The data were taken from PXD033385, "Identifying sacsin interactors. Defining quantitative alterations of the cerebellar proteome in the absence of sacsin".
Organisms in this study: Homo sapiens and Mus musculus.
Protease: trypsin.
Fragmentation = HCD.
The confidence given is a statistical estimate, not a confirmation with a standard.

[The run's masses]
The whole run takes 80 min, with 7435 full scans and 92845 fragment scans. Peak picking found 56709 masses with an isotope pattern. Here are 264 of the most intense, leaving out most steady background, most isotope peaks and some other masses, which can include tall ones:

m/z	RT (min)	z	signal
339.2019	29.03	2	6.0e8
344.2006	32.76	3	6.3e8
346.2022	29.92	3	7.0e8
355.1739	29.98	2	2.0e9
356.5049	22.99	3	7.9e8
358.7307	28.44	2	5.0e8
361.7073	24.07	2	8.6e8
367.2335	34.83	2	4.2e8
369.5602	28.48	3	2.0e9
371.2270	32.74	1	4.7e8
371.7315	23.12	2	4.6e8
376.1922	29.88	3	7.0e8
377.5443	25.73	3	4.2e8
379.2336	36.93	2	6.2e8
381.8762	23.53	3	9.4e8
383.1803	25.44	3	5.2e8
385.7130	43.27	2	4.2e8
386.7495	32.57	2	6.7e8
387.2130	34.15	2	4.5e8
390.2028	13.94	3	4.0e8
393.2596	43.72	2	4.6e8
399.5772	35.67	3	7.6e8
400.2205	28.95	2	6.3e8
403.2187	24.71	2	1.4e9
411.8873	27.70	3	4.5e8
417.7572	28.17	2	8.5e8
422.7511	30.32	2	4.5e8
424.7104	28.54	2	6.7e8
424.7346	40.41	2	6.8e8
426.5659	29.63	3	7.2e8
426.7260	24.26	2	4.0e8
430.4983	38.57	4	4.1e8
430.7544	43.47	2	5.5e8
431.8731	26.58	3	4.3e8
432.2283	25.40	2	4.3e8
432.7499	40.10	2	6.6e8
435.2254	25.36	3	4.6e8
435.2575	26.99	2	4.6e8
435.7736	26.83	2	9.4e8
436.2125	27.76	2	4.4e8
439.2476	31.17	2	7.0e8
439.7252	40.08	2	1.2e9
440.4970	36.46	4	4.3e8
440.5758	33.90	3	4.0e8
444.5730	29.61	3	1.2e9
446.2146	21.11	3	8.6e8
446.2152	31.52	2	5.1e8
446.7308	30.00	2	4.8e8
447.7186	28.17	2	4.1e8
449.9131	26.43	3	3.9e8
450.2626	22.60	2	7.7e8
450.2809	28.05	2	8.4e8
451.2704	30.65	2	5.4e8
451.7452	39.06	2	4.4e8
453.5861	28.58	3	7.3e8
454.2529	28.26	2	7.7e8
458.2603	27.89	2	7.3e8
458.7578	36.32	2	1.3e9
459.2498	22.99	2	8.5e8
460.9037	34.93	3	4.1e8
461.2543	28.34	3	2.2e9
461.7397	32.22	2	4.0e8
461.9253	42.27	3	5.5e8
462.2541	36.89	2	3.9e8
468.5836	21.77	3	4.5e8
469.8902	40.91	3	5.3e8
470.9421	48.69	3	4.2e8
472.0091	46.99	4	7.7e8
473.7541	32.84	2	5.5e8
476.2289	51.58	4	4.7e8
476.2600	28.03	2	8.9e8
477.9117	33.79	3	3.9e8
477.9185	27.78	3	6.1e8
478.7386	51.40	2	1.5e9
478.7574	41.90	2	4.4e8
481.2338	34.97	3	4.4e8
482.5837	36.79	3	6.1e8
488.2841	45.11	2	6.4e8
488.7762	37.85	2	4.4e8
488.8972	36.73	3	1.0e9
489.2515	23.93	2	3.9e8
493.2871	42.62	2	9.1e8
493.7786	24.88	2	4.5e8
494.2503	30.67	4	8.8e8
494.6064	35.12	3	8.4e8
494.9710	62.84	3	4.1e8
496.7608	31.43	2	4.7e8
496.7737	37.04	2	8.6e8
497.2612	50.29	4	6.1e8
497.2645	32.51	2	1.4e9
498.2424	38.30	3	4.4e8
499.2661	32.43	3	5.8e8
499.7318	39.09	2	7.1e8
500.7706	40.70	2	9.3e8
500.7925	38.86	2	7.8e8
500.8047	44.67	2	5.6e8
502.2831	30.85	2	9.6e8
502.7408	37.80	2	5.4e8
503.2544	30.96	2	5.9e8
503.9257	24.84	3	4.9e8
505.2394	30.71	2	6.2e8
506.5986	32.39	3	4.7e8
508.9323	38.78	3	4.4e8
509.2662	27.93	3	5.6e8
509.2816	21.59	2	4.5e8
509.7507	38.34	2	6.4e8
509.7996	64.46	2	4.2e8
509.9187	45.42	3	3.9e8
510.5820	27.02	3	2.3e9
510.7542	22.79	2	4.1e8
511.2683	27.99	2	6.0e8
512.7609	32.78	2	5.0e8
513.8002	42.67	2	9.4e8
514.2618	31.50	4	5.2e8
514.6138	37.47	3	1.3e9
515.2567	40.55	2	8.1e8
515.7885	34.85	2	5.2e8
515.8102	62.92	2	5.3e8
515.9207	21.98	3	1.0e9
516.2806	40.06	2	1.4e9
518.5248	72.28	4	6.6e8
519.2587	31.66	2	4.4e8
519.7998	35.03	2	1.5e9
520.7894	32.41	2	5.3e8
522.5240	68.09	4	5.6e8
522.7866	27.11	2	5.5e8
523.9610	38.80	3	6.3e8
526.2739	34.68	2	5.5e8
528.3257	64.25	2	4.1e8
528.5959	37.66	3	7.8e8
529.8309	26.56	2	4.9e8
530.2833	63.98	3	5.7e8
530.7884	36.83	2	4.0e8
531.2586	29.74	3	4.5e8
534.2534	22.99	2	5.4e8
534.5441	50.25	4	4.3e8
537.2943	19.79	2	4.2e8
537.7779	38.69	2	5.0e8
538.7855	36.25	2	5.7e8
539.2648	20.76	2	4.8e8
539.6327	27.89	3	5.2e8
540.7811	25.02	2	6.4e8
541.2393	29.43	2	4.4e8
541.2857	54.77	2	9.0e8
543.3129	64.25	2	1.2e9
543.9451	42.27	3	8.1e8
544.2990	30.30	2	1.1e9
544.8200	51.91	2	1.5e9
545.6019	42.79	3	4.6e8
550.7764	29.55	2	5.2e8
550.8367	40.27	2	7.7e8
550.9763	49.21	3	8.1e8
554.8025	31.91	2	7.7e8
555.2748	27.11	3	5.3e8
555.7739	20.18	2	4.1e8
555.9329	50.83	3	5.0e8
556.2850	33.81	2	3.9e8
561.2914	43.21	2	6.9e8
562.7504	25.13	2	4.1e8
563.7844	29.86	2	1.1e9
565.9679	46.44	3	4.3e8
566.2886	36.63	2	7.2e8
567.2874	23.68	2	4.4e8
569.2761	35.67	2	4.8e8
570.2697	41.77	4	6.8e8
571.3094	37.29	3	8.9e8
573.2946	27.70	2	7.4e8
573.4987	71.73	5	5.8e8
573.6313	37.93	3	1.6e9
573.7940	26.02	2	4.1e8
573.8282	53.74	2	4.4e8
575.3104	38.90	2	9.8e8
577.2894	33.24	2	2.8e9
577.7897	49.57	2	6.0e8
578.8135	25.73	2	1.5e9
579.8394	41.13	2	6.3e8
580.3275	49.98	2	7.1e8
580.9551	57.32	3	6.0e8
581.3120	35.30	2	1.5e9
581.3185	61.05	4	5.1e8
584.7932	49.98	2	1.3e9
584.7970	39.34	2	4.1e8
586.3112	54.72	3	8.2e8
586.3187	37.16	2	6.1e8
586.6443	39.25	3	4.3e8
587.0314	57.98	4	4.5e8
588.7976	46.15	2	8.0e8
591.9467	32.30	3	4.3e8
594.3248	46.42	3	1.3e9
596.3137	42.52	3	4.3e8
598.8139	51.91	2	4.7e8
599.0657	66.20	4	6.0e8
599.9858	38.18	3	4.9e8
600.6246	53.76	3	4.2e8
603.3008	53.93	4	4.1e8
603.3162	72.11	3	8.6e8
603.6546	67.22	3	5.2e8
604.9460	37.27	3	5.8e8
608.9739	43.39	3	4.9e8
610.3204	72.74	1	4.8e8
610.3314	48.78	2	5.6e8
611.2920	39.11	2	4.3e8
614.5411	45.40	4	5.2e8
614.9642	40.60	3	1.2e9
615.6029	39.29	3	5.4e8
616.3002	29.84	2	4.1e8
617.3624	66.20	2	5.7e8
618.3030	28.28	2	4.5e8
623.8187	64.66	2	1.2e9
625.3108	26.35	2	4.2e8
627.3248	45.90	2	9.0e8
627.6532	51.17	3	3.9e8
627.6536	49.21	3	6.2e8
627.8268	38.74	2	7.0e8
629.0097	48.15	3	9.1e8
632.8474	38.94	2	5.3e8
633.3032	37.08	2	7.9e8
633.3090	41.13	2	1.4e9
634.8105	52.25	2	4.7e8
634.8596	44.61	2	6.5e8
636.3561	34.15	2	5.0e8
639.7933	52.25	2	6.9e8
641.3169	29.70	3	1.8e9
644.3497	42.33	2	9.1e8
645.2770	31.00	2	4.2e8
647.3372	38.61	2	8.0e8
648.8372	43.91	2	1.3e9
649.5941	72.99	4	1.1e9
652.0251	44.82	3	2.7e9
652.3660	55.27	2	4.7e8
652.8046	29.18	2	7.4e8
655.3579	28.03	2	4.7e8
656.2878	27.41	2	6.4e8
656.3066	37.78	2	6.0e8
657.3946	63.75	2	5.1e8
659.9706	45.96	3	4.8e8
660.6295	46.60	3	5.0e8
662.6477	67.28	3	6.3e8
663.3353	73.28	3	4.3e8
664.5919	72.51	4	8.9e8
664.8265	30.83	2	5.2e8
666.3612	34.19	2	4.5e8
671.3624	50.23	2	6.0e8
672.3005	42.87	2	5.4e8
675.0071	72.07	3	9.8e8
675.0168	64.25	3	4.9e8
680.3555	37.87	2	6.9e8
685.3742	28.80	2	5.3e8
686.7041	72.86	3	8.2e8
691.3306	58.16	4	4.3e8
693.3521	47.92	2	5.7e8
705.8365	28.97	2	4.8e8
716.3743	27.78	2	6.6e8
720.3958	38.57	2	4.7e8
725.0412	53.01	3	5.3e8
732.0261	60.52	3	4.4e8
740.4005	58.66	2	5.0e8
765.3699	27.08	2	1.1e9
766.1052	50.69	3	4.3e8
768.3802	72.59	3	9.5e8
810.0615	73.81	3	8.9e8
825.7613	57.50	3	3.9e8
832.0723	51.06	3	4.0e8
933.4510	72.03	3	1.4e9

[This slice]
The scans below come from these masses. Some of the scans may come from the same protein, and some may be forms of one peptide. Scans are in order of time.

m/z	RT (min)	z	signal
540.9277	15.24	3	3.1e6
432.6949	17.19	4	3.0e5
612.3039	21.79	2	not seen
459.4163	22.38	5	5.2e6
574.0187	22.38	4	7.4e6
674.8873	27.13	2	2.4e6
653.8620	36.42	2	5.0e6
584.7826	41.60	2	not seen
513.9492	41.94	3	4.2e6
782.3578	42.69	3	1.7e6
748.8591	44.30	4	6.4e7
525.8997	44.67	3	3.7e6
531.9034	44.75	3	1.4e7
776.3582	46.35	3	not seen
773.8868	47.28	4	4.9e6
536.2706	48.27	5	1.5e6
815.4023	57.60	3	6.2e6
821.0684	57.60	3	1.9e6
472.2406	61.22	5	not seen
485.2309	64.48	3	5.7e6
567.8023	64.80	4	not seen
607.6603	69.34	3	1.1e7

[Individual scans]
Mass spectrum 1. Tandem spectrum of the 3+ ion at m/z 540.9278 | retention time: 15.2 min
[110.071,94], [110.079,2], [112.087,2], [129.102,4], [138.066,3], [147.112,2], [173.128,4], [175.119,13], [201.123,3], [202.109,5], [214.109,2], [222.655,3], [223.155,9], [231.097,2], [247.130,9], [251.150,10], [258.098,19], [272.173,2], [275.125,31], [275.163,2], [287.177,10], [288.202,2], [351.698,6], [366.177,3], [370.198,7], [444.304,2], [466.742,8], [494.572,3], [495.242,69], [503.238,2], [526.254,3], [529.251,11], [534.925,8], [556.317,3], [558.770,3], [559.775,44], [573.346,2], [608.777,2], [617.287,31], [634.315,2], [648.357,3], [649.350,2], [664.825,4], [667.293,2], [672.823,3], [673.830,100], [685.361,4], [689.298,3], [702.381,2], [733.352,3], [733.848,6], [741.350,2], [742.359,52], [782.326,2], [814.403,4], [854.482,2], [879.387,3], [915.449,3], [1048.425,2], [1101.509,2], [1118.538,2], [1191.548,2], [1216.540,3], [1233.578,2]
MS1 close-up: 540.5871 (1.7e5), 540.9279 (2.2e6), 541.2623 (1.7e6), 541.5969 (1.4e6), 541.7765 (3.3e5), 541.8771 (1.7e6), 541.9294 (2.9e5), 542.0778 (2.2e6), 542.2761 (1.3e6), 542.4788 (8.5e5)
Assigned peaks:
110.071: imm(H)
112.087: imm(R-NH3)
138.066: b2^2+
175.119: y1
222.655: y3^2+
223.155: internal HL-CO
231.097: internal ET
247.130: a2
251.150: internal HL
275.125: b2
287.177: y4^2+
288.202: y2
351.698: y5^2+
366.177: internal HLD
370.198: b3-H2O
444.304: y3
466.742: y7^2+
495.242: y12^3+
503.238: b4
534.925: prec-H2O^3+
556.317: y4-NH3
559.775: y9^2+
573.346: y4
608.777: y10-NH3^2+
617.287: y10^2+
664.825: y11-H2O^2+
667.293: b11^2+
673.830: y11^2+
685.361: y5-NH3
689.298: b6
733.352: y12-H2O^2+
733.848: y12-NH3^2+
742.359: y12^2+
814.403: y6-NH3
915.449: y7-NH3
1048.425: b9
1101.509: y9-NH3
1118.538: y9
1216.540: y10-NH3
1233.578: y10
Possible identities: {"HHLDGETEEERIR": 0.99}
Protein: Glutathione S-transferase Mu 1 (Gstm1, P10649)

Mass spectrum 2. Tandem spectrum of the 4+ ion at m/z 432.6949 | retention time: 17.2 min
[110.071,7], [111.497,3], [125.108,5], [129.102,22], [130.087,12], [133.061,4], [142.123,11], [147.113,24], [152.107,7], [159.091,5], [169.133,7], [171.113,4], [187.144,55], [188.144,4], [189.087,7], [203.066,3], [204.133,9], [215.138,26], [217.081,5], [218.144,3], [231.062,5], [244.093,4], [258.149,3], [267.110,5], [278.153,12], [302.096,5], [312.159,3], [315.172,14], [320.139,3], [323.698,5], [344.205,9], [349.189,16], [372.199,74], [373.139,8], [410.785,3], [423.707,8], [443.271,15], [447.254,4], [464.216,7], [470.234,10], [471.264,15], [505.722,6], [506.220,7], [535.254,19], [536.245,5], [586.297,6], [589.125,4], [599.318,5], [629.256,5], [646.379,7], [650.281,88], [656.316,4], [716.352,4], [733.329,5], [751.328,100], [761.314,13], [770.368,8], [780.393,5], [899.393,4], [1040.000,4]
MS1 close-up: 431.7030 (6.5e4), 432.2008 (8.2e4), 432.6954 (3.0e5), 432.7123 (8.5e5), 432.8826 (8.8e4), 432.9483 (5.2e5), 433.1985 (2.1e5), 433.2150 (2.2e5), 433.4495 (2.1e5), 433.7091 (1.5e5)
Assigned peaks:
110.071: imm(H)
129.102: y1-H2O
130.087: y1-NH3
147.113: y1
159.091: imm(W)
204.133: y2
315.172: b3
344.205: a4
372.199: b4
443.271: a5
470.234: y4
471.264: b5
505.722: y8-NH3^2+
506.220: y8-NH3^2+ M+1
586.297: b6
629.256: y10^2+
656.316: y5
770.368: y6
899.393: y7
Possible identities: {"RSAGVDDQENWHEGK": 0.90}
Protein: Cytosol aminopeptidase (Lap3, Q9CPY7)

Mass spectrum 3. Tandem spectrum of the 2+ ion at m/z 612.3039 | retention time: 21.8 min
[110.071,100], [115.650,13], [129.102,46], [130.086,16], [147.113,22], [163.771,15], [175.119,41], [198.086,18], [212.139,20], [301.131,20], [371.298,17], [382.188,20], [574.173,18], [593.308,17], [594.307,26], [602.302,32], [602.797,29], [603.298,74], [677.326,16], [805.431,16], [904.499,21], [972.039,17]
Assigned peaks: -
Possible identities: none found

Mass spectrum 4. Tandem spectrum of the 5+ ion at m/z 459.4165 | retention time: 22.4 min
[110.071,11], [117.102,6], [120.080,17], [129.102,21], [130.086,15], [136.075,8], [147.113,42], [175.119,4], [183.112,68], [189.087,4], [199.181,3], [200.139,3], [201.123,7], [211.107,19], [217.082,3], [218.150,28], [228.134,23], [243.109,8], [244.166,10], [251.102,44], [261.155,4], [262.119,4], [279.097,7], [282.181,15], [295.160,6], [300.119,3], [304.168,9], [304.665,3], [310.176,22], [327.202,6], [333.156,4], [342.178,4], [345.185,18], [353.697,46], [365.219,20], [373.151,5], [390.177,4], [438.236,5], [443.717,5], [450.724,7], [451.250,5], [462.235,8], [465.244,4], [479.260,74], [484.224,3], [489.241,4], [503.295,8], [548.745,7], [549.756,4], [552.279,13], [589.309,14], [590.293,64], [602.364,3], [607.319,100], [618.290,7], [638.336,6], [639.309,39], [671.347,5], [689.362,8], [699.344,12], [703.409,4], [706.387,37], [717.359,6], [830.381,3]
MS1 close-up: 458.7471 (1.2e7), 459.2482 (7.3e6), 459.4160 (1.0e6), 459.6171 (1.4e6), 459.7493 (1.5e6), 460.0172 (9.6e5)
Assigned peaks:
110.071: imm(H)
120.080: imm(F)
129.102: y1-H2O
130.086: y1-NH3
136.075: imm(Y)
147.113: y1
443.717: y7^2+
484.224: b7^2+
548.745: b8^2+
549.756: y9^2+
830.381: b6
Possible identities: {"RFFESYHEVPDGTQC(cam)HRK": 0.90}
Protein: NADH dehydrogenase [ubiquinone] 1 alpha subcomplex subunit 11 (Ndufa11, Q9D8B4)

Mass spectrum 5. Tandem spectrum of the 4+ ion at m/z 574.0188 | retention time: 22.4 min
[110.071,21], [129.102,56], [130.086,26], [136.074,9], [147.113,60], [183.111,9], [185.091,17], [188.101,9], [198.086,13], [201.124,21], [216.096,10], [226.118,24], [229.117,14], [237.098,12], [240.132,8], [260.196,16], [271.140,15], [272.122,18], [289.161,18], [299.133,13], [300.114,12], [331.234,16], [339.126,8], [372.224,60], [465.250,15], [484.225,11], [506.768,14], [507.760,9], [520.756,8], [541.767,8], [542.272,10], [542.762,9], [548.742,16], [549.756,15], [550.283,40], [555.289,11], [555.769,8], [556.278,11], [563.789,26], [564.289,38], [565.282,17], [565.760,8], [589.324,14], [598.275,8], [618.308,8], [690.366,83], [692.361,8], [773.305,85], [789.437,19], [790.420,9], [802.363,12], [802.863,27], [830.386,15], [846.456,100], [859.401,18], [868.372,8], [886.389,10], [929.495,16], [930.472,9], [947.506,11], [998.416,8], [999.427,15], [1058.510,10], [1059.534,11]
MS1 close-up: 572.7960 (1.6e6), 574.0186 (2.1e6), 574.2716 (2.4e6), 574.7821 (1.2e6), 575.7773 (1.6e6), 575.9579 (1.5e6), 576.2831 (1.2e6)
The same neutral mass as scan 4, in a different charge state and at about the same time. The peaks in common include that scan's b6, b7^2+, b8^2+, y1 and y9^2+.
Assigned peaks:
110.071: imm(H)
129.102: y1-H2O
130.086: y1-NH3
136.074: imm(Y)
147.113: y1
484.225: b7^2+
548.742: b8^2+
549.756: y9^2+
598.275: b9^2+
830.386: b6
Possible identities: {"RFFESYHEVPDGTQC(cam)HRK": 0.90}
Protein: NADH dehydrogenase [ubiquinone] 1 alpha subcomplex subunit 11 (Ndufa11, Q9D8B4)

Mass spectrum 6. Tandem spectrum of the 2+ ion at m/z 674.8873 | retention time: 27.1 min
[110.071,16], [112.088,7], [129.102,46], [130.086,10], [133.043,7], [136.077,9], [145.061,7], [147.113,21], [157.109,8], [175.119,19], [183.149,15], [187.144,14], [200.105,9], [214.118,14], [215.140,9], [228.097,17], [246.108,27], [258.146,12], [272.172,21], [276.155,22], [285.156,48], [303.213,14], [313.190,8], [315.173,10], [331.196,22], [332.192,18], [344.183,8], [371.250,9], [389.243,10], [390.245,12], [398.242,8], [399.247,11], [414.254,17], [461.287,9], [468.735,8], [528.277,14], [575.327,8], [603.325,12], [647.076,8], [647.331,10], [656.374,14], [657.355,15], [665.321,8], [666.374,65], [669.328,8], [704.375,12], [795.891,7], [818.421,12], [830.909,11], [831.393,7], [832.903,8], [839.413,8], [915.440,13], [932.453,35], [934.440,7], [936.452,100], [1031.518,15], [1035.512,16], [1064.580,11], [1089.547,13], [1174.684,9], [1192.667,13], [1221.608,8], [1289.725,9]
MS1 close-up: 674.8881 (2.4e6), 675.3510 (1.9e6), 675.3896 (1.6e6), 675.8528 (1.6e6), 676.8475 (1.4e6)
Assigned peaks:
112.088: imm(R-NH3)
136.077: imm(Y)
157.109: y1-H2O
175.119: y1
666.374: prec-NH3^2+
1064.580: y9
1192.667: y10
Possible identities: {"RKYESVLQLGR": 0.80}
Protein: Arfaptin-2 (Arfip2, Q8K221), if the peptide is right

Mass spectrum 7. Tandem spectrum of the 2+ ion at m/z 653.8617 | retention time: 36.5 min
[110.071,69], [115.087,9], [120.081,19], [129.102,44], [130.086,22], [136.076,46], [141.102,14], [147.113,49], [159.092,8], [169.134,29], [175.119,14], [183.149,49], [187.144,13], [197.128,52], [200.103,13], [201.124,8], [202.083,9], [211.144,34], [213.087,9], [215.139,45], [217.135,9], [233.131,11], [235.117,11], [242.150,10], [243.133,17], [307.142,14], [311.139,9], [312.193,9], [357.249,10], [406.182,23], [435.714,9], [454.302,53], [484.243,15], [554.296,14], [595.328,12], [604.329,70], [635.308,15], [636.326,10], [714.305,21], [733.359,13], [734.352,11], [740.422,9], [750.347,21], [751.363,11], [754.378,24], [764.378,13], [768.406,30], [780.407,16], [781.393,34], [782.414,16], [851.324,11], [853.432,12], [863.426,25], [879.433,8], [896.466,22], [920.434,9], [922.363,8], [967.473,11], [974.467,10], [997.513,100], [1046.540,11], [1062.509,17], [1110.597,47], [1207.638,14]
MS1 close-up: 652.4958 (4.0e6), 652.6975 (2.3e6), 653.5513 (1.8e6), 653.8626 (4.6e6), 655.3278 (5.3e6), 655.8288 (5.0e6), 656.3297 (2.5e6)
Assigned peaks:
129.102: y1-H2O
130.086: y1-NH3
147.113: y1
169.134: a2
197.128: b2
312.193: internal PIT
357.249: y3
454.302: y4
554.296: internal PITQN
595.328: y11-H2O^2+
604.329: y11^2+
768.406: y7
879.433: y8-NH3
896.466: y8
997.513: y9
1110.597: y10
1207.638: y11
Possible identities: {"VPITQNPCPPLK": 0.99}
Protein: Ig-like domain-containing protein (Q9D8L4)

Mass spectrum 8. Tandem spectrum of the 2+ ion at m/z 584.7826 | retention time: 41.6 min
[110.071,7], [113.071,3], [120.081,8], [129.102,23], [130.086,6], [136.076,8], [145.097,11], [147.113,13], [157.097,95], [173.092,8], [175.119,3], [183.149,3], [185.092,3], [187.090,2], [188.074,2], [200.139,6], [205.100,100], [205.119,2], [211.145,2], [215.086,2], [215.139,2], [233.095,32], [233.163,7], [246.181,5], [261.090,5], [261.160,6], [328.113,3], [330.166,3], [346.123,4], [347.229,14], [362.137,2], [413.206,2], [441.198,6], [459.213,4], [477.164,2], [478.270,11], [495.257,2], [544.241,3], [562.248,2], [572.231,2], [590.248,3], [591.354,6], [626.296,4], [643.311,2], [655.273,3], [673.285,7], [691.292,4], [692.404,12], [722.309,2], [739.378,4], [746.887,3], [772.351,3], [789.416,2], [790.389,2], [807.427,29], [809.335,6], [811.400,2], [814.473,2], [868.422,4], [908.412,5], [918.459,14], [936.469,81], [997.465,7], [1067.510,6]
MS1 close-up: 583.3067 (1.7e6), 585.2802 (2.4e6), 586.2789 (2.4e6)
Assigned peaks:
129.102: y1-H2O
130.086: y1-NH3
147.113: y1
205.100: a2
215.086: b2-H2O
215.139: internal TL
233.095: b2
246.181: y2
261.090: internal ME
328.113: internal EDT-H2O
330.166: internal DTL
346.123: internal EDT
347.229: y3
362.137: b3
477.164: b4
478.270: y4
591.354: y5
673.285: b6-H2O
691.292: b6
692.404: y6
789.416: y7-H2O
807.427: y7
918.459: y8-H2O
936.469: y8
1067.510: y9
Possible identities: {"TMEDTLMTVK": 0.99}
Protein: Arfaptin-2 (Arfip2, Q8K221)

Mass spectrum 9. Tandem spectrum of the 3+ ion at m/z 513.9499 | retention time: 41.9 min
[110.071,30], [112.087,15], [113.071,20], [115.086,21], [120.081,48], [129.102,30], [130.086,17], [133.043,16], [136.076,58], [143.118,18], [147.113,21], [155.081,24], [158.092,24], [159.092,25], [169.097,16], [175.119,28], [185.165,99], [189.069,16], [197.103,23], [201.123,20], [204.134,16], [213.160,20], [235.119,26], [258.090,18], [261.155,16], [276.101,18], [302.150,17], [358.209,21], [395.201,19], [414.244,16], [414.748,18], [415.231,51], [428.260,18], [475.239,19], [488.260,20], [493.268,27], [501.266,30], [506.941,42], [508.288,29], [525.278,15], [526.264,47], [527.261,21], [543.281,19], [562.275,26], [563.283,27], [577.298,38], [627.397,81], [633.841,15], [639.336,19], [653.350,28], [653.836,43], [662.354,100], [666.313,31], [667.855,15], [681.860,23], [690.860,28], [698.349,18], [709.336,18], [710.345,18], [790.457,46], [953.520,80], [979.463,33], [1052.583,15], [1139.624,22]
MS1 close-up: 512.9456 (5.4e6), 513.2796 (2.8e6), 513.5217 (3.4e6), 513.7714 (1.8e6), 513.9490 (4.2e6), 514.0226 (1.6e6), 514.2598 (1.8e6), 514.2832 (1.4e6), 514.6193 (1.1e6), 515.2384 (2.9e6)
Assigned peaks:
112.087: imm(R-NH3)
129.102: y1-H2O
130.086: y1-NH3
136.076: imm(Y)
147.113: y1
185.165: a2
213.160: b2
258.090: internal GMS-H2O
276.101: internal GMS
488.260: b5
627.397: y5
790.457: y6
953.520: y7
1052.583: y8
1139.624: y9
Possible identities: {"VIGMSVYYPQVRK": 0.99}
Protein: Protein furry homolog-like (FRYL, O94915, Homo sapiens)

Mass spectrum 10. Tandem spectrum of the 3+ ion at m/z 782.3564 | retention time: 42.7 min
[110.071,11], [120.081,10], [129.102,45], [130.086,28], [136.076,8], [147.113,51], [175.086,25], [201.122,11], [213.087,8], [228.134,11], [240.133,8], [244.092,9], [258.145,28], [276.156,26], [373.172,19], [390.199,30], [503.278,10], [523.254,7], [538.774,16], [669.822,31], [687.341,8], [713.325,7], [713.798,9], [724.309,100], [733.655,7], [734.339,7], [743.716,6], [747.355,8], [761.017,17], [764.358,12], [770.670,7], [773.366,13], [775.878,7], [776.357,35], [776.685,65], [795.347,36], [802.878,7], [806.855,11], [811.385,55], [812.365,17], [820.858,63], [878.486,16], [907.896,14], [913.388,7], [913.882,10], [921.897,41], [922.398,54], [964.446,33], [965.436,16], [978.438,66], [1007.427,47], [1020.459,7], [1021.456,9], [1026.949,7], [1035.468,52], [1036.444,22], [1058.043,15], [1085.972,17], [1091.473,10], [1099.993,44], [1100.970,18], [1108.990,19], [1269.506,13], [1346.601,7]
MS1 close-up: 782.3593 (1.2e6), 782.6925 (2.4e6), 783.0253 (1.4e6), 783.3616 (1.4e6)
Assigned peaks:
120.081: imm(F)
129.102: y1-H2O
130.086: y1-NH3
136.076: imm(Y)
147.113: y1
213.087: internal PD
228.134: internal LN
244.092: internal NE
258.145: y2-H2O
276.156: y2
373.172: y3-NH3
390.199: y3
503.278: y4
538.774: y8^2+
669.822: y10^2+
687.341: y5-H2O
713.325: b12^2+
724.309: b6
775.878: y12^2+
776.357: prec-H2O^3+
776.685: prec-NH3^3+
795.347: b7
802.878: y13-NH3^2+
811.385: y13^2+
820.858: b14^2+
913.388: b15-NH3^2+
913.882: b15-NH3^2+ M+1
921.897: b15^2+
922.398: b15^2+ M+1
978.438: b16^2+
1007.427: b9
1026.949: b17-NH3^2+
1035.468: b17^2+
1085.972: y18-H2O^2+
1091.473: b18-NH3^2+
1099.993: b18^2+
1269.506: b11
Possible identities: {"RYTMGDAPDFDRSQW(ox)LNEK": 0.90}
Protein: Glutathione S-transferase Mu 1 (Gstm1, P10649)

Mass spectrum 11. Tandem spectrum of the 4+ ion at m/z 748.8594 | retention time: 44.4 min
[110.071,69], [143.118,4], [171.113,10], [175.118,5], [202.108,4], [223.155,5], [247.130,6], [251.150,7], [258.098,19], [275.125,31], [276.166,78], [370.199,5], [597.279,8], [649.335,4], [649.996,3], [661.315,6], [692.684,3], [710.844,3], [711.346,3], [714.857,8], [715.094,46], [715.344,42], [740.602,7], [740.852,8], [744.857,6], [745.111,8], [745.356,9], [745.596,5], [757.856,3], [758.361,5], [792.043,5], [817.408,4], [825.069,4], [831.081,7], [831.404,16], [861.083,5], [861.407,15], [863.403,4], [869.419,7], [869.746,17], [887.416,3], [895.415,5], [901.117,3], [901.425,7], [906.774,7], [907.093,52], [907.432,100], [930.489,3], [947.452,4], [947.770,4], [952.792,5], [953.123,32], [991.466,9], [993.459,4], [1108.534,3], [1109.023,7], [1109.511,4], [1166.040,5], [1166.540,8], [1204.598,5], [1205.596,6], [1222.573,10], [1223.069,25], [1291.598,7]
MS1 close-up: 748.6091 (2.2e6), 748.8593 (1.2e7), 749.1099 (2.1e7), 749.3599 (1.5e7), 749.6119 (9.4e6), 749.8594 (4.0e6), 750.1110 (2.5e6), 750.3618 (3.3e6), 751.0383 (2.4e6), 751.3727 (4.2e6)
Assigned peaks:
110.071: imm(H)
175.118: y1
247.130: a2
275.125: b2
276.166: y2
370.199: b3-H2O
863.403: y7
906.774: y23^3+
1204.598: y10
1205.596: y10 M+1
Possible identities: {"HHLDGETEEERIRADIVENQVMDTR": 0.60}
Protein: Glutathione S-transferase Mu 1 (Gstm1, P10649), if the peptide is right

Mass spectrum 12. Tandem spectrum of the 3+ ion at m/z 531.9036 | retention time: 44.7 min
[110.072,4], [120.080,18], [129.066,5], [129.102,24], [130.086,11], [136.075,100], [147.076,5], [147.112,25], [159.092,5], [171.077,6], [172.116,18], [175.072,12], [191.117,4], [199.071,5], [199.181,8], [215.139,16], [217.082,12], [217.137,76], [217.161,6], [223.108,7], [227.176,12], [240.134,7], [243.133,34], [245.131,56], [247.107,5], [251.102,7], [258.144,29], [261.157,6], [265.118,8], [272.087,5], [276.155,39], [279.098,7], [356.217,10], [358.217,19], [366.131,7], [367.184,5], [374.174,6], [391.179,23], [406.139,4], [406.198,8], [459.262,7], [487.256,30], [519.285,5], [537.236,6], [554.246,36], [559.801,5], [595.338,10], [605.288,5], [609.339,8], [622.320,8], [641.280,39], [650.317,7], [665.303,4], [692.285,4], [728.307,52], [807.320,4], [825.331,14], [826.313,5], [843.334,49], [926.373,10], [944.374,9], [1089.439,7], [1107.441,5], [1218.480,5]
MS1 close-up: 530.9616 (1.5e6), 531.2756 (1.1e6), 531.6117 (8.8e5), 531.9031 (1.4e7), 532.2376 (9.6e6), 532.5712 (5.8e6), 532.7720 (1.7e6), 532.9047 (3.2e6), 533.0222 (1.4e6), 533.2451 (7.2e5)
Assigned peaks:
129.102: y1-H2O
130.086: y1-NH3
136.075: imm(Y)
147.076: internal SS-CO
147.112: y1
175.072: internal SS
199.071: internal TD-H2O
199.181: internal LL-CO
215.139: internal LE-CO
217.082: internal TD
217.137: a2
223.108: internal SY-CO
227.176: internal LL
243.133: internal LE
245.131: b2
247.107: internal YT-H2O
251.102: internal SY
258.144: y2-H2O
265.118: internal YT
276.155: y2
279.098: internal YD
356.217: internal LLE
358.217: b3
366.131: internal SYD
391.179: y3
406.198: internal LEY
459.262: a4
487.256: b4
554.246: y4
641.280: y5
650.317: b5
728.307: y6
825.331: y7-H2O
826.313: y7-NH3
843.334: y7
926.373: y8-H2O
944.374: y8
1089.439: y9-H2O
1107.441: y9
1218.480: y10-H2O
Possible identities: {"MLLEYTDSSYDEK": 0.99}
Protein: Glutathione S-transferase Mu 1 (Gstm1, P10649)

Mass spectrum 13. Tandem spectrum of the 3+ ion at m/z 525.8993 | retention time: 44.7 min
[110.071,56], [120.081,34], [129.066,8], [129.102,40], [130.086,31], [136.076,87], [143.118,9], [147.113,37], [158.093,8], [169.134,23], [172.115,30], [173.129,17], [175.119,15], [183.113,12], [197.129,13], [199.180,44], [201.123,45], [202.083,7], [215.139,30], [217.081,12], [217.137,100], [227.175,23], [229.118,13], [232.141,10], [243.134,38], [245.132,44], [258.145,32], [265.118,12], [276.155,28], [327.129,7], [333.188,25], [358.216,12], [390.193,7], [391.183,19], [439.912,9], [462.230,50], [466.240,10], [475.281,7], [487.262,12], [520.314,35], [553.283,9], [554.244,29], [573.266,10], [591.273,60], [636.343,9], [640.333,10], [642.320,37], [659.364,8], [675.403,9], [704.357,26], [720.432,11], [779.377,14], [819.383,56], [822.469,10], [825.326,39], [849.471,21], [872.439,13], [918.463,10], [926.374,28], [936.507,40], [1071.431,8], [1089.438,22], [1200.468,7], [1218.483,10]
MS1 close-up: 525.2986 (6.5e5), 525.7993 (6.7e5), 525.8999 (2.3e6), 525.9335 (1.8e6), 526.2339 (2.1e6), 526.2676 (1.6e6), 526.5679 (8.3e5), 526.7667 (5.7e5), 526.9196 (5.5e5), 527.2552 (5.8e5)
Assigned peaks:
129.102: y1-H2O
130.086: y1-NH3
136.076: imm(Y)
147.113: y1
217.137: a2
245.132: b2
258.145: y2-H2O
276.155: y2
358.216: b3
391.183: y3
487.262: b4
554.244: y4
825.326: y7
926.374: y8
1071.431: y9-H2O
1089.438: y9
1200.468: y10-H2O
1218.483: y10
Possible identities: {"MLLEYTDS(-h2o)SYDEK": 0.30, "MLLEYTDSS(-h2o)YDEK": 0.30, "MLLEYTD(-h2o)SSYDEK": 0.25}
Positional isomers that this scan does not fully resolve.
Protein: Glutathione S-transferase Mu 1 (Gstm1, P10649)

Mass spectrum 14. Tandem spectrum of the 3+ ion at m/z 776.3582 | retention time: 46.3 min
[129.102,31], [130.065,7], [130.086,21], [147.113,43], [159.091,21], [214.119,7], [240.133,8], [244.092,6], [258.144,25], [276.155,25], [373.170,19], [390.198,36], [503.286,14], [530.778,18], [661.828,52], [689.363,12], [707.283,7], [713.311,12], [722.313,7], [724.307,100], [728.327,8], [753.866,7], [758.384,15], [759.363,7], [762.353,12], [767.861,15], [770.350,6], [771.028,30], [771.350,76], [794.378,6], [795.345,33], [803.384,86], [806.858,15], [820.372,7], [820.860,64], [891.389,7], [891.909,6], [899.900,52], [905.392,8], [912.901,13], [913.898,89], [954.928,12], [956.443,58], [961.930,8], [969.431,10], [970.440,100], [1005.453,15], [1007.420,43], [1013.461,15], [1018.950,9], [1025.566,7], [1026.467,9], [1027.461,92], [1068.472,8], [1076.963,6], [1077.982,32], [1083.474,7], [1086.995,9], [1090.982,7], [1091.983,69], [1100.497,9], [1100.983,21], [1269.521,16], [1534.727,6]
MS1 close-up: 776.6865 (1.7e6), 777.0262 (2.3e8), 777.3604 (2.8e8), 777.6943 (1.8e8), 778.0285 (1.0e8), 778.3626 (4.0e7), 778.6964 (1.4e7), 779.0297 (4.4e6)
Compared with scan 10, the neutral mass is about 17.99 Da lighter. The peaks in common include scan 10's y1, y2, y3 and y4. Shifted by that mass, divided by the ion's charge: that scan's b15^2+ to 912.901, b16^2+ to 969.431, b17^2+ to 1026.467, b18^2+ to 1090.982.
Assigned peaks:
129.102: y1-H2O
130.086: y1-NH3
147.113: y1
159.091: imm(W)
244.092: internal GDA
258.144: y2-H2O
276.155: y2
373.170: y3-NH3
390.198: y3
503.286: y4
530.778: y8^2+
661.828: y10^2+
689.363: y5
759.363: y12-NH3^2+
767.861: y12^2+
770.350: prec-H2O^3+
794.378: y13-H2O^2+
803.384: y13^2+
912.901: b15^2+
969.431: b16^2+
1026.467: b17^2+
1076.963: y18-H2O^2+
1090.982: b18^2+
1534.727: y12
Possible identities: {"RYT(-h2o)M(ox)GDAPDFDRSQWLNEK": 0.60, "RYTM(ox)GD(-h2o)APDFDRSQWLNEK": 0.25}
Positional isomers that this scan does not fully resolve.
Protein: Glutathione S-transferase Mu 1 (Gstm1, P10649)

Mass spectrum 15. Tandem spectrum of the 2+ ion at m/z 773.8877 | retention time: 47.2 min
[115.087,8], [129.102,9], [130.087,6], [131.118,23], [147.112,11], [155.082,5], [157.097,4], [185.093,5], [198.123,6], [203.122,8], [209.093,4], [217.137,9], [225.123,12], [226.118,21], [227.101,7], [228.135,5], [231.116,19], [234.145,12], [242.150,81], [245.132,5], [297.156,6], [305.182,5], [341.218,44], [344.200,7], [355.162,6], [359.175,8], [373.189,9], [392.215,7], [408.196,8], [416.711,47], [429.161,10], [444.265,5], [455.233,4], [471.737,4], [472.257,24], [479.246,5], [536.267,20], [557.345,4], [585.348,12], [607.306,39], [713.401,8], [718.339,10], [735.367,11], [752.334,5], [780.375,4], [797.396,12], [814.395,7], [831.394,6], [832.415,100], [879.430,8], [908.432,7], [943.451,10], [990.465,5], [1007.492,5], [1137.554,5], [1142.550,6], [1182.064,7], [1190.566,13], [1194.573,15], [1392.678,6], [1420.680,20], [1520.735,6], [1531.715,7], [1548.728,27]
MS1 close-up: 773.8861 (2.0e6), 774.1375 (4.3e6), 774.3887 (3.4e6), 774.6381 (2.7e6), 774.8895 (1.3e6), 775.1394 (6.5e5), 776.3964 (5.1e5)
Assigned peaks:
129.102: y1-H2O
130.087: y1-NH3
147.112: y1
225.123: b2-NH3
242.150: b2
305.182: y3
392.215: y4
814.395: y8-NH3
1137.554: b12-H2O
Possible identities: {"QLGASAMGRPEGSSAK": 0.60}
Protein: Tetratricopeptide repeat protein 39B (Ttc39b, Q8BYY4), if the peptide is right

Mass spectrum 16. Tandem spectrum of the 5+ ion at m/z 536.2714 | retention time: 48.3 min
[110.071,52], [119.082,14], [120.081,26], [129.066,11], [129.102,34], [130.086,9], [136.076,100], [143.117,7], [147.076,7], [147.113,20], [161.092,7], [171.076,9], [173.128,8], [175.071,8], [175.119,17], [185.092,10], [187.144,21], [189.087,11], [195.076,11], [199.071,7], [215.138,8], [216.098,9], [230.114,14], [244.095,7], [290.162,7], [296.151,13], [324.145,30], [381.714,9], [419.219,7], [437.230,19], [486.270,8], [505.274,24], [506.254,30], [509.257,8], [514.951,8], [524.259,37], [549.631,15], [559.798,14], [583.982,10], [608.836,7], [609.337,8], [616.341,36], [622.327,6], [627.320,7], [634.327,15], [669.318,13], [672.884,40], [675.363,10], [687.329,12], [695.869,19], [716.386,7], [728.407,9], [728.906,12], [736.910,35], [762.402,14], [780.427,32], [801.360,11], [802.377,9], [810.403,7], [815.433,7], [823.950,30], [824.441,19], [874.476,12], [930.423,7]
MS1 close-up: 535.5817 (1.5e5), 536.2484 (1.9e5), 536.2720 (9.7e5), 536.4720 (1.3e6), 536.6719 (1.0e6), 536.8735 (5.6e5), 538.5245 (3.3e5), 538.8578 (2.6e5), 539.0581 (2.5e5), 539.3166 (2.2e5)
Assigned peaks:
110.071: imm(H)
129.102: y1-H2O
130.086: y1-NH3
136.076: imm(Y)
147.076: internal SS-CO
147.113: y1
161.092: internal TS-CO
171.076: internal TS-H2O
175.071: internal SS
189.087: internal TS
216.098: internal SQ
244.095: internal NE
296.151: a2
324.145: b2
381.714: y7^2+
419.219: b3-H2O
437.230: b3
505.274: y4
506.254: b4-H2O
524.259: b4
549.631: y15^3+
559.798: y10^2+
616.341: y11^2+
669.318: b5-H2O
672.884: y12^2+
687.329: b5
728.407: y13-NH3^2+
728.906: y13-NH3^2+ M+1
736.910: y13^2+
762.402: y7
780.427: y14^2+
801.360: b6
815.433: y15-NH3^2+
823.950: y15^2+
874.476: y16^2+
930.423: b7
Possible identities: {"HWISYNETSSQLLRAESGLSDRK": 0.99}
Protein: Protein THEM6 (Them6, Q80ZW2)

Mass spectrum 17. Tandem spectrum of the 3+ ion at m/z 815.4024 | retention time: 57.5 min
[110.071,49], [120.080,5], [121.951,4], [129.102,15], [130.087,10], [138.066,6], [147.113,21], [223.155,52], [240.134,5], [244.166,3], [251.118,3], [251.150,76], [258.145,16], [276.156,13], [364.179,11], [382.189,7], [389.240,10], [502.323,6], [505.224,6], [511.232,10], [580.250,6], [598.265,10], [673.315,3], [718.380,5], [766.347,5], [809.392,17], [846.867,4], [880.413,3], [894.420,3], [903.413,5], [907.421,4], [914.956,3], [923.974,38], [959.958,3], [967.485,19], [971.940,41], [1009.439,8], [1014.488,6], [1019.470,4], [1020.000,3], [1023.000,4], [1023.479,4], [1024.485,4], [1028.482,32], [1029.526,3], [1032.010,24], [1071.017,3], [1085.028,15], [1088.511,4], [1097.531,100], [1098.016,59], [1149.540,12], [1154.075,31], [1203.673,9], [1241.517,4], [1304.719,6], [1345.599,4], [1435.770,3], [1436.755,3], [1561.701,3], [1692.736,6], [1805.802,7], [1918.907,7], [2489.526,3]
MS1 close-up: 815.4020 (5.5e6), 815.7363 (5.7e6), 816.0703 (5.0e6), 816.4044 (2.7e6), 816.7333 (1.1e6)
Assigned peaks:
110.071: imm(H)
120.080: imm(F)
129.102: y1-H2O
130.087: y1-NH3
147.113: y1
223.155: a2
251.150: b2
258.145: y2-H2O
276.156: y2
364.179: b3-H2O
382.189: b3
389.240: y3
502.323: y4
505.224: b9^2+
511.232: b4
580.250: b5-H2O
598.265: b5
718.380: y12^2+
766.347: b7
809.392: prec-H2O^3+
907.421: b16^2+
914.956: y16-H2O^2+
923.974: y16^2+
967.485: y17^2+
971.940: b17^2+
1009.439: b9
1019.470: b18-H2O^2+
1023.000: y18-H2O^2+
1028.482: b18^2+
1032.010: y18^2+
1085.028: b19^2+
1088.511: y19-H2O^2+
1097.531: y19^2+
1149.540: b20^2+
1154.075: y20^2+
1203.673: y10
1241.517: b11
1304.719: y11
1435.770: y12
Possible identities: {"HLMESPANEMTPTRFAEIIEK": 0.99}
Protein: Cytosol aminopeptidase (Lap3, Q9CPY7)

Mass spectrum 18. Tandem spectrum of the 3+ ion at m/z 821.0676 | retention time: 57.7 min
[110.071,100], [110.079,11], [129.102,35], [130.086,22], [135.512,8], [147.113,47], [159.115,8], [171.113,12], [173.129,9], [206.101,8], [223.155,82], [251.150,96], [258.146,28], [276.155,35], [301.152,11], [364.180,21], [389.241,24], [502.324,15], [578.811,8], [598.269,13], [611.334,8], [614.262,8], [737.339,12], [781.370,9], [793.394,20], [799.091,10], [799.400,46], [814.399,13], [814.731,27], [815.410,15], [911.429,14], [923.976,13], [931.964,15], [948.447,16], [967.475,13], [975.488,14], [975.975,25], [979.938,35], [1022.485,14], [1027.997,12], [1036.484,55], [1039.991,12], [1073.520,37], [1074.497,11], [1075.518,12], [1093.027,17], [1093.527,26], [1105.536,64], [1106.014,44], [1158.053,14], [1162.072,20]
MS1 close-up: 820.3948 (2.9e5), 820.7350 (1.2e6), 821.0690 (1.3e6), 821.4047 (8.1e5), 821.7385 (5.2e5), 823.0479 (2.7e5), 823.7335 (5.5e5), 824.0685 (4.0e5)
Assigned peaks:
110.071: imm(H)
129.102: y1-H2O
130.086: y1-NH3
147.113: y1
223.155: a2
251.150: b2
258.146: y2-H2O
276.155: y2
364.180: b3-H2O
389.241: y3
502.324: y4
598.269: b5
799.400: prec-CH4SO^3+
814.731: prec-H2O^3+
931.964: y16^2+
975.488: y17^2+
979.938: b17^2+
1036.484: b18^2+
1039.991: y18^2+
1093.027: b19^2+
1093.527: b19^2+ M+1
1105.536: y19^2+
1162.072: y20^2+
Possible identities: {"HLMESPANEM(ox)TPTRFAEIIEK selected as M+1": 0.80}
Protein: Cytosol aminopeptidase (Lap3, Q9CPY7), if the peptide is right

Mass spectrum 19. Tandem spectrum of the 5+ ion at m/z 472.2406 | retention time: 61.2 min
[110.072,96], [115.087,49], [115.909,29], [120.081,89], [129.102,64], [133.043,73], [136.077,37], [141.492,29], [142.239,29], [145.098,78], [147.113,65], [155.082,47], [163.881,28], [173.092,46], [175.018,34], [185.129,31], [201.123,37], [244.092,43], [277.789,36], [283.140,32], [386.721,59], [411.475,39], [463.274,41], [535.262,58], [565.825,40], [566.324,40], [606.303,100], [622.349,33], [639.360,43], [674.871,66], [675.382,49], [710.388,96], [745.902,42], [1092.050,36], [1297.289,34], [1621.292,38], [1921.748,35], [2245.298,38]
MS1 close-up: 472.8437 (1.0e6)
Assigned peaks:
110.072: imm(H)
120.081: imm(F)
129.102: y1-H2O
133.043: imm(C(cam))
136.077: imm(Y)
147.113: y1
535.262: b5
565.825: y9^2+
566.324: y9^2+ M+1
606.303: b6
639.360: y10^2+
674.871: y11^2+
710.388: y12^2+
745.902: y13^2+
Possible identities: {"YRSAGAC(cam)TAAAFLREFVTHTK": 0.90}
Protein: Cytosol aminopeptidase (Lap3, Q9CPY7)

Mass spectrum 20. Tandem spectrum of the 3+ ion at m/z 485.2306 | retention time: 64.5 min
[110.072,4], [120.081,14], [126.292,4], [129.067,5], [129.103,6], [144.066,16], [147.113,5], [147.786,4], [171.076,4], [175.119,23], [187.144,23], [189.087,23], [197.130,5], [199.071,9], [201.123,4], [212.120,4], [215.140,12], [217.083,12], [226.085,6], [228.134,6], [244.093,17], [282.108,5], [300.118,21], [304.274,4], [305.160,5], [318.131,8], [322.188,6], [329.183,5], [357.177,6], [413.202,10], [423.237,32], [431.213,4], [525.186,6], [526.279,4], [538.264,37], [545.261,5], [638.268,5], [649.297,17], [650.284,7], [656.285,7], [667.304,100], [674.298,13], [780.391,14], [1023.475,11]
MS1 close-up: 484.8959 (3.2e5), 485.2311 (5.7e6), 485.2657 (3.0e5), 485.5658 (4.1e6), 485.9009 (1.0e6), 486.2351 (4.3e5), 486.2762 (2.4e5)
Assigned peaks:
120.081: imm(F)
175.119: y1
187.144: internal TI-CO
189.087: a2
197.130: internal TI-H2O
199.071: b2-H2O
212.120: y3^2+
215.140: internal TI
217.083: b2
226.085: internal NE-H2O
228.134: internal IN
244.093: internal NE
300.118: b3-H2O
305.160: y2-NH3
318.131: b3
322.188: y2
329.183: internal TIN
357.177: internal INE
413.202: b4-H2O
423.237: y3
431.213: b4
538.264: y4
545.261: b5
649.297: y5-H2O
650.284: y5-NH3
656.285: b6-H2O
667.304: y5
674.298: b6
780.391: y6
1023.475: y8
Possible identities: {"DTTINEIEDTFR": 0.99}
Protein: V-type proton ATPase subunit F (Atp6v1f, Q9D1K2)

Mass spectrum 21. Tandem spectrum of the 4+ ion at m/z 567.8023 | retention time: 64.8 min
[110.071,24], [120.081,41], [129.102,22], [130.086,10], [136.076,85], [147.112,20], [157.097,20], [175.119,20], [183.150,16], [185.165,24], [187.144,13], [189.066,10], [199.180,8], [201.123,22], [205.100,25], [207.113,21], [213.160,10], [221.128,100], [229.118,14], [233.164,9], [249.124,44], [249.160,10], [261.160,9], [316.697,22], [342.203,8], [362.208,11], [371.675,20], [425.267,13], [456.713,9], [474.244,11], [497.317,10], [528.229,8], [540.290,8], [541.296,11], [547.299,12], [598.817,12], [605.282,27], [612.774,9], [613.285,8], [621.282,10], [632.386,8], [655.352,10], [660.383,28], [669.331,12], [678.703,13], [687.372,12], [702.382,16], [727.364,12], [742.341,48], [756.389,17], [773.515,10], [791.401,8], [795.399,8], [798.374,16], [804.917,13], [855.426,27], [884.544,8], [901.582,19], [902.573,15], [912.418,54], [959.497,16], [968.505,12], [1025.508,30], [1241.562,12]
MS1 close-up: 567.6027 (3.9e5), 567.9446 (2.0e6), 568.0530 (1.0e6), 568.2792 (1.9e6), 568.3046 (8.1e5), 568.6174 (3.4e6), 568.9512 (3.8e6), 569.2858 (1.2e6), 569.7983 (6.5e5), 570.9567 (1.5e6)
Assigned peaks:
110.071: imm(H)
136.076: imm(Y)
175.119: y1
207.113: a2
342.203: internal LDL
371.675: y6^2+
474.244: y4
528.229: internal PSDLD
541.296: y9^2+
547.299: b5
598.817: y10^2+
605.282: y5
632.386: a6
655.352: y11^2+
660.383: b6
678.703: y18^3+
702.382: y19^3+
742.341: y6
756.389: y13^2+
804.917: y14^2+
855.426: y7
959.497: b9
968.505: y8
Possible identities: {"YAGRVLPSDLDLLLHMNNAR": 0.99}
Protein: Protein THEM6 (Them6, Q80ZW2)

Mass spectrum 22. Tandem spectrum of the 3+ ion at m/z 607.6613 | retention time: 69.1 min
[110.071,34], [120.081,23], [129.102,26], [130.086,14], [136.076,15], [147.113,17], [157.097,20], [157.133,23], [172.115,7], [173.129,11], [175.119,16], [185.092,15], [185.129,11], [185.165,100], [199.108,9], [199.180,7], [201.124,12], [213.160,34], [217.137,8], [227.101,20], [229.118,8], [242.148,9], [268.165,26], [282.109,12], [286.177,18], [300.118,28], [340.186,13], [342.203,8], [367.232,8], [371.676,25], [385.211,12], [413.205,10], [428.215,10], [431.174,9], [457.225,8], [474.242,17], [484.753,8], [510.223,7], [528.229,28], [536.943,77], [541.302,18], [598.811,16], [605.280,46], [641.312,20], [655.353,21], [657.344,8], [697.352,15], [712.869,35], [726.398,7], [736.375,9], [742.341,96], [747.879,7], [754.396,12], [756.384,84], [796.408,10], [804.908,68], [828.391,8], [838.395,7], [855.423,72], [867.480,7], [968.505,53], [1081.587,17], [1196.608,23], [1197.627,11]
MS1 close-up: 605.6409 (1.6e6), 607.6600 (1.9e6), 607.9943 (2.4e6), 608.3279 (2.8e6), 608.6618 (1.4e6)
Against scan 21, the neutral mass is about 447.22 Da lighter. The peaks in common include that scan's y6^2+, y7, y8, y9^2+, y10^2+, y11^2+, y13^2+ and y14^2+. Shifted by that mass: that scan's b6 to 213.160 (b2 here).
Assigned peaks:
110.071: imm(H)
157.097: internal PS-CO
175.119: y1
185.092: internal PS
185.165: a2
201.124: internal DL-CO
213.160: b2
229.118: internal DL
282.109: internal PSD-H2O
300.118: internal PSD
342.203: internal LDL
371.676: y6^2+
413.205: internal LPSD
428.215: y7^2+
431.174: internal SDLD
457.225: internal DLDL
474.242: y4
484.753: y8^2+
528.229: internal PSDLD
536.943: y14^3+
541.302: y9^2+
598.811: y10^2+
605.280: y5
641.312: internal PSDLDL
655.353: y11^2+
712.869: y12^2+
742.341: y6
747.879: y13-NH3^2+
756.384: y13^2+
796.408: y14-NH3^2+
804.908: y14^2+
838.395: y7-NH3
855.423: y7
968.505: y8
1081.587: y9
1196.608: y10
Possible identities: {"VLPSDLDLLLHMNNAR": 0.99}
Protein: Protein THEM6 (Them6, Q80ZW2)

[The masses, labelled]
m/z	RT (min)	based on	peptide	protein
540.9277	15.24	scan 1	HHLDGETEEERIR	Gstm1
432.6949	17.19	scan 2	RSAGVDDQENWHEGK	Lap3
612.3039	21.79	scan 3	no label	-
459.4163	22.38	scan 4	RFFESYHEVPDGTQC(cam)HRK	Ndufa11
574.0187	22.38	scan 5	RFFESYHEVPDGTQC(cam)HRK	Ndufa11
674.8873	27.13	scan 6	RKYESVLQLGR (uncertain)	Arfip2, if the peptide is right
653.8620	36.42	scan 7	VPITQNPCPPLK	Ig-like domain-containing protein (Q9D8L4)
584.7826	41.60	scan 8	TMEDTLMTVK	Arfip2
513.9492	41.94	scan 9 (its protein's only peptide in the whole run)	VIGMSVYYPQVRK	FRYL (rests on one peptide)
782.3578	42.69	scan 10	RYTMGDAPDFDRSQW(ox)LNEK	Gstm1
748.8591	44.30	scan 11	HHLDGETEEERIRADIVENQVMDTR (uncertain)	Gstm1, if the peptide is right
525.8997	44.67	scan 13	MLLEYTDS(-h2o)SYDEK (site uncertain)	Gstm1
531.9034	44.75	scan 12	MLLEYTDSSYDEK	Gstm1
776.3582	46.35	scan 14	RYT(-h2o)M(ox)GDAPDFDRSQWLNEK (site uncertain)	Gstm1
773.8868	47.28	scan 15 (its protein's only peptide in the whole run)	QLGASAMGRPEGSSAK (uncertain)	Ttc39b, if the peptide is right (rests on one peptide)
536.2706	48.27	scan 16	HWISYNETSSQLLRAESGLSDRK	Them6
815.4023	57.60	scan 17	HLMESPANEMTPTRFAEIIEK	Lap3
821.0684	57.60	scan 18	HLMESPANEM(ox)TPTRFAEIIEK selected as M+1 (uncertain)	Lap3, if the peptide is right
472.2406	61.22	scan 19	YRSAGAC(cam)TAAAFLREFVTHTK	Lap3
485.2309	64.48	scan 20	DTTINEIEDTFR	Atp6v1f
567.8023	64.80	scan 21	YAGRVLPSDLDLLLHMNNAR	Them6
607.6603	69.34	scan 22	VLPSDLDLLLHMNNAR	Them6

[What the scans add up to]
- Scans 1, 10, 12, 13 and 14: 3 peptides of Glutathione S-transferase Mu 1 (Gstm1, P10649). These scans cover residues 19-50 and 84-96 of its 218 residues. Scan 11 may belong here too.
- Scans 2, 17 and 19: 3 peptides of Cytosol aminopeptidase (Lap3, Q9CPY7). These scans cover residues 104-118, 201-221 and 456-476 of its 519 residues. Scan 18 may belong here too.
- Scans 16, 21 and 22: 3 peptides of Protein THEM6 (Them6, Q80ZW2). These scans cover residues 50-69 and 183-205 of its 207 residues.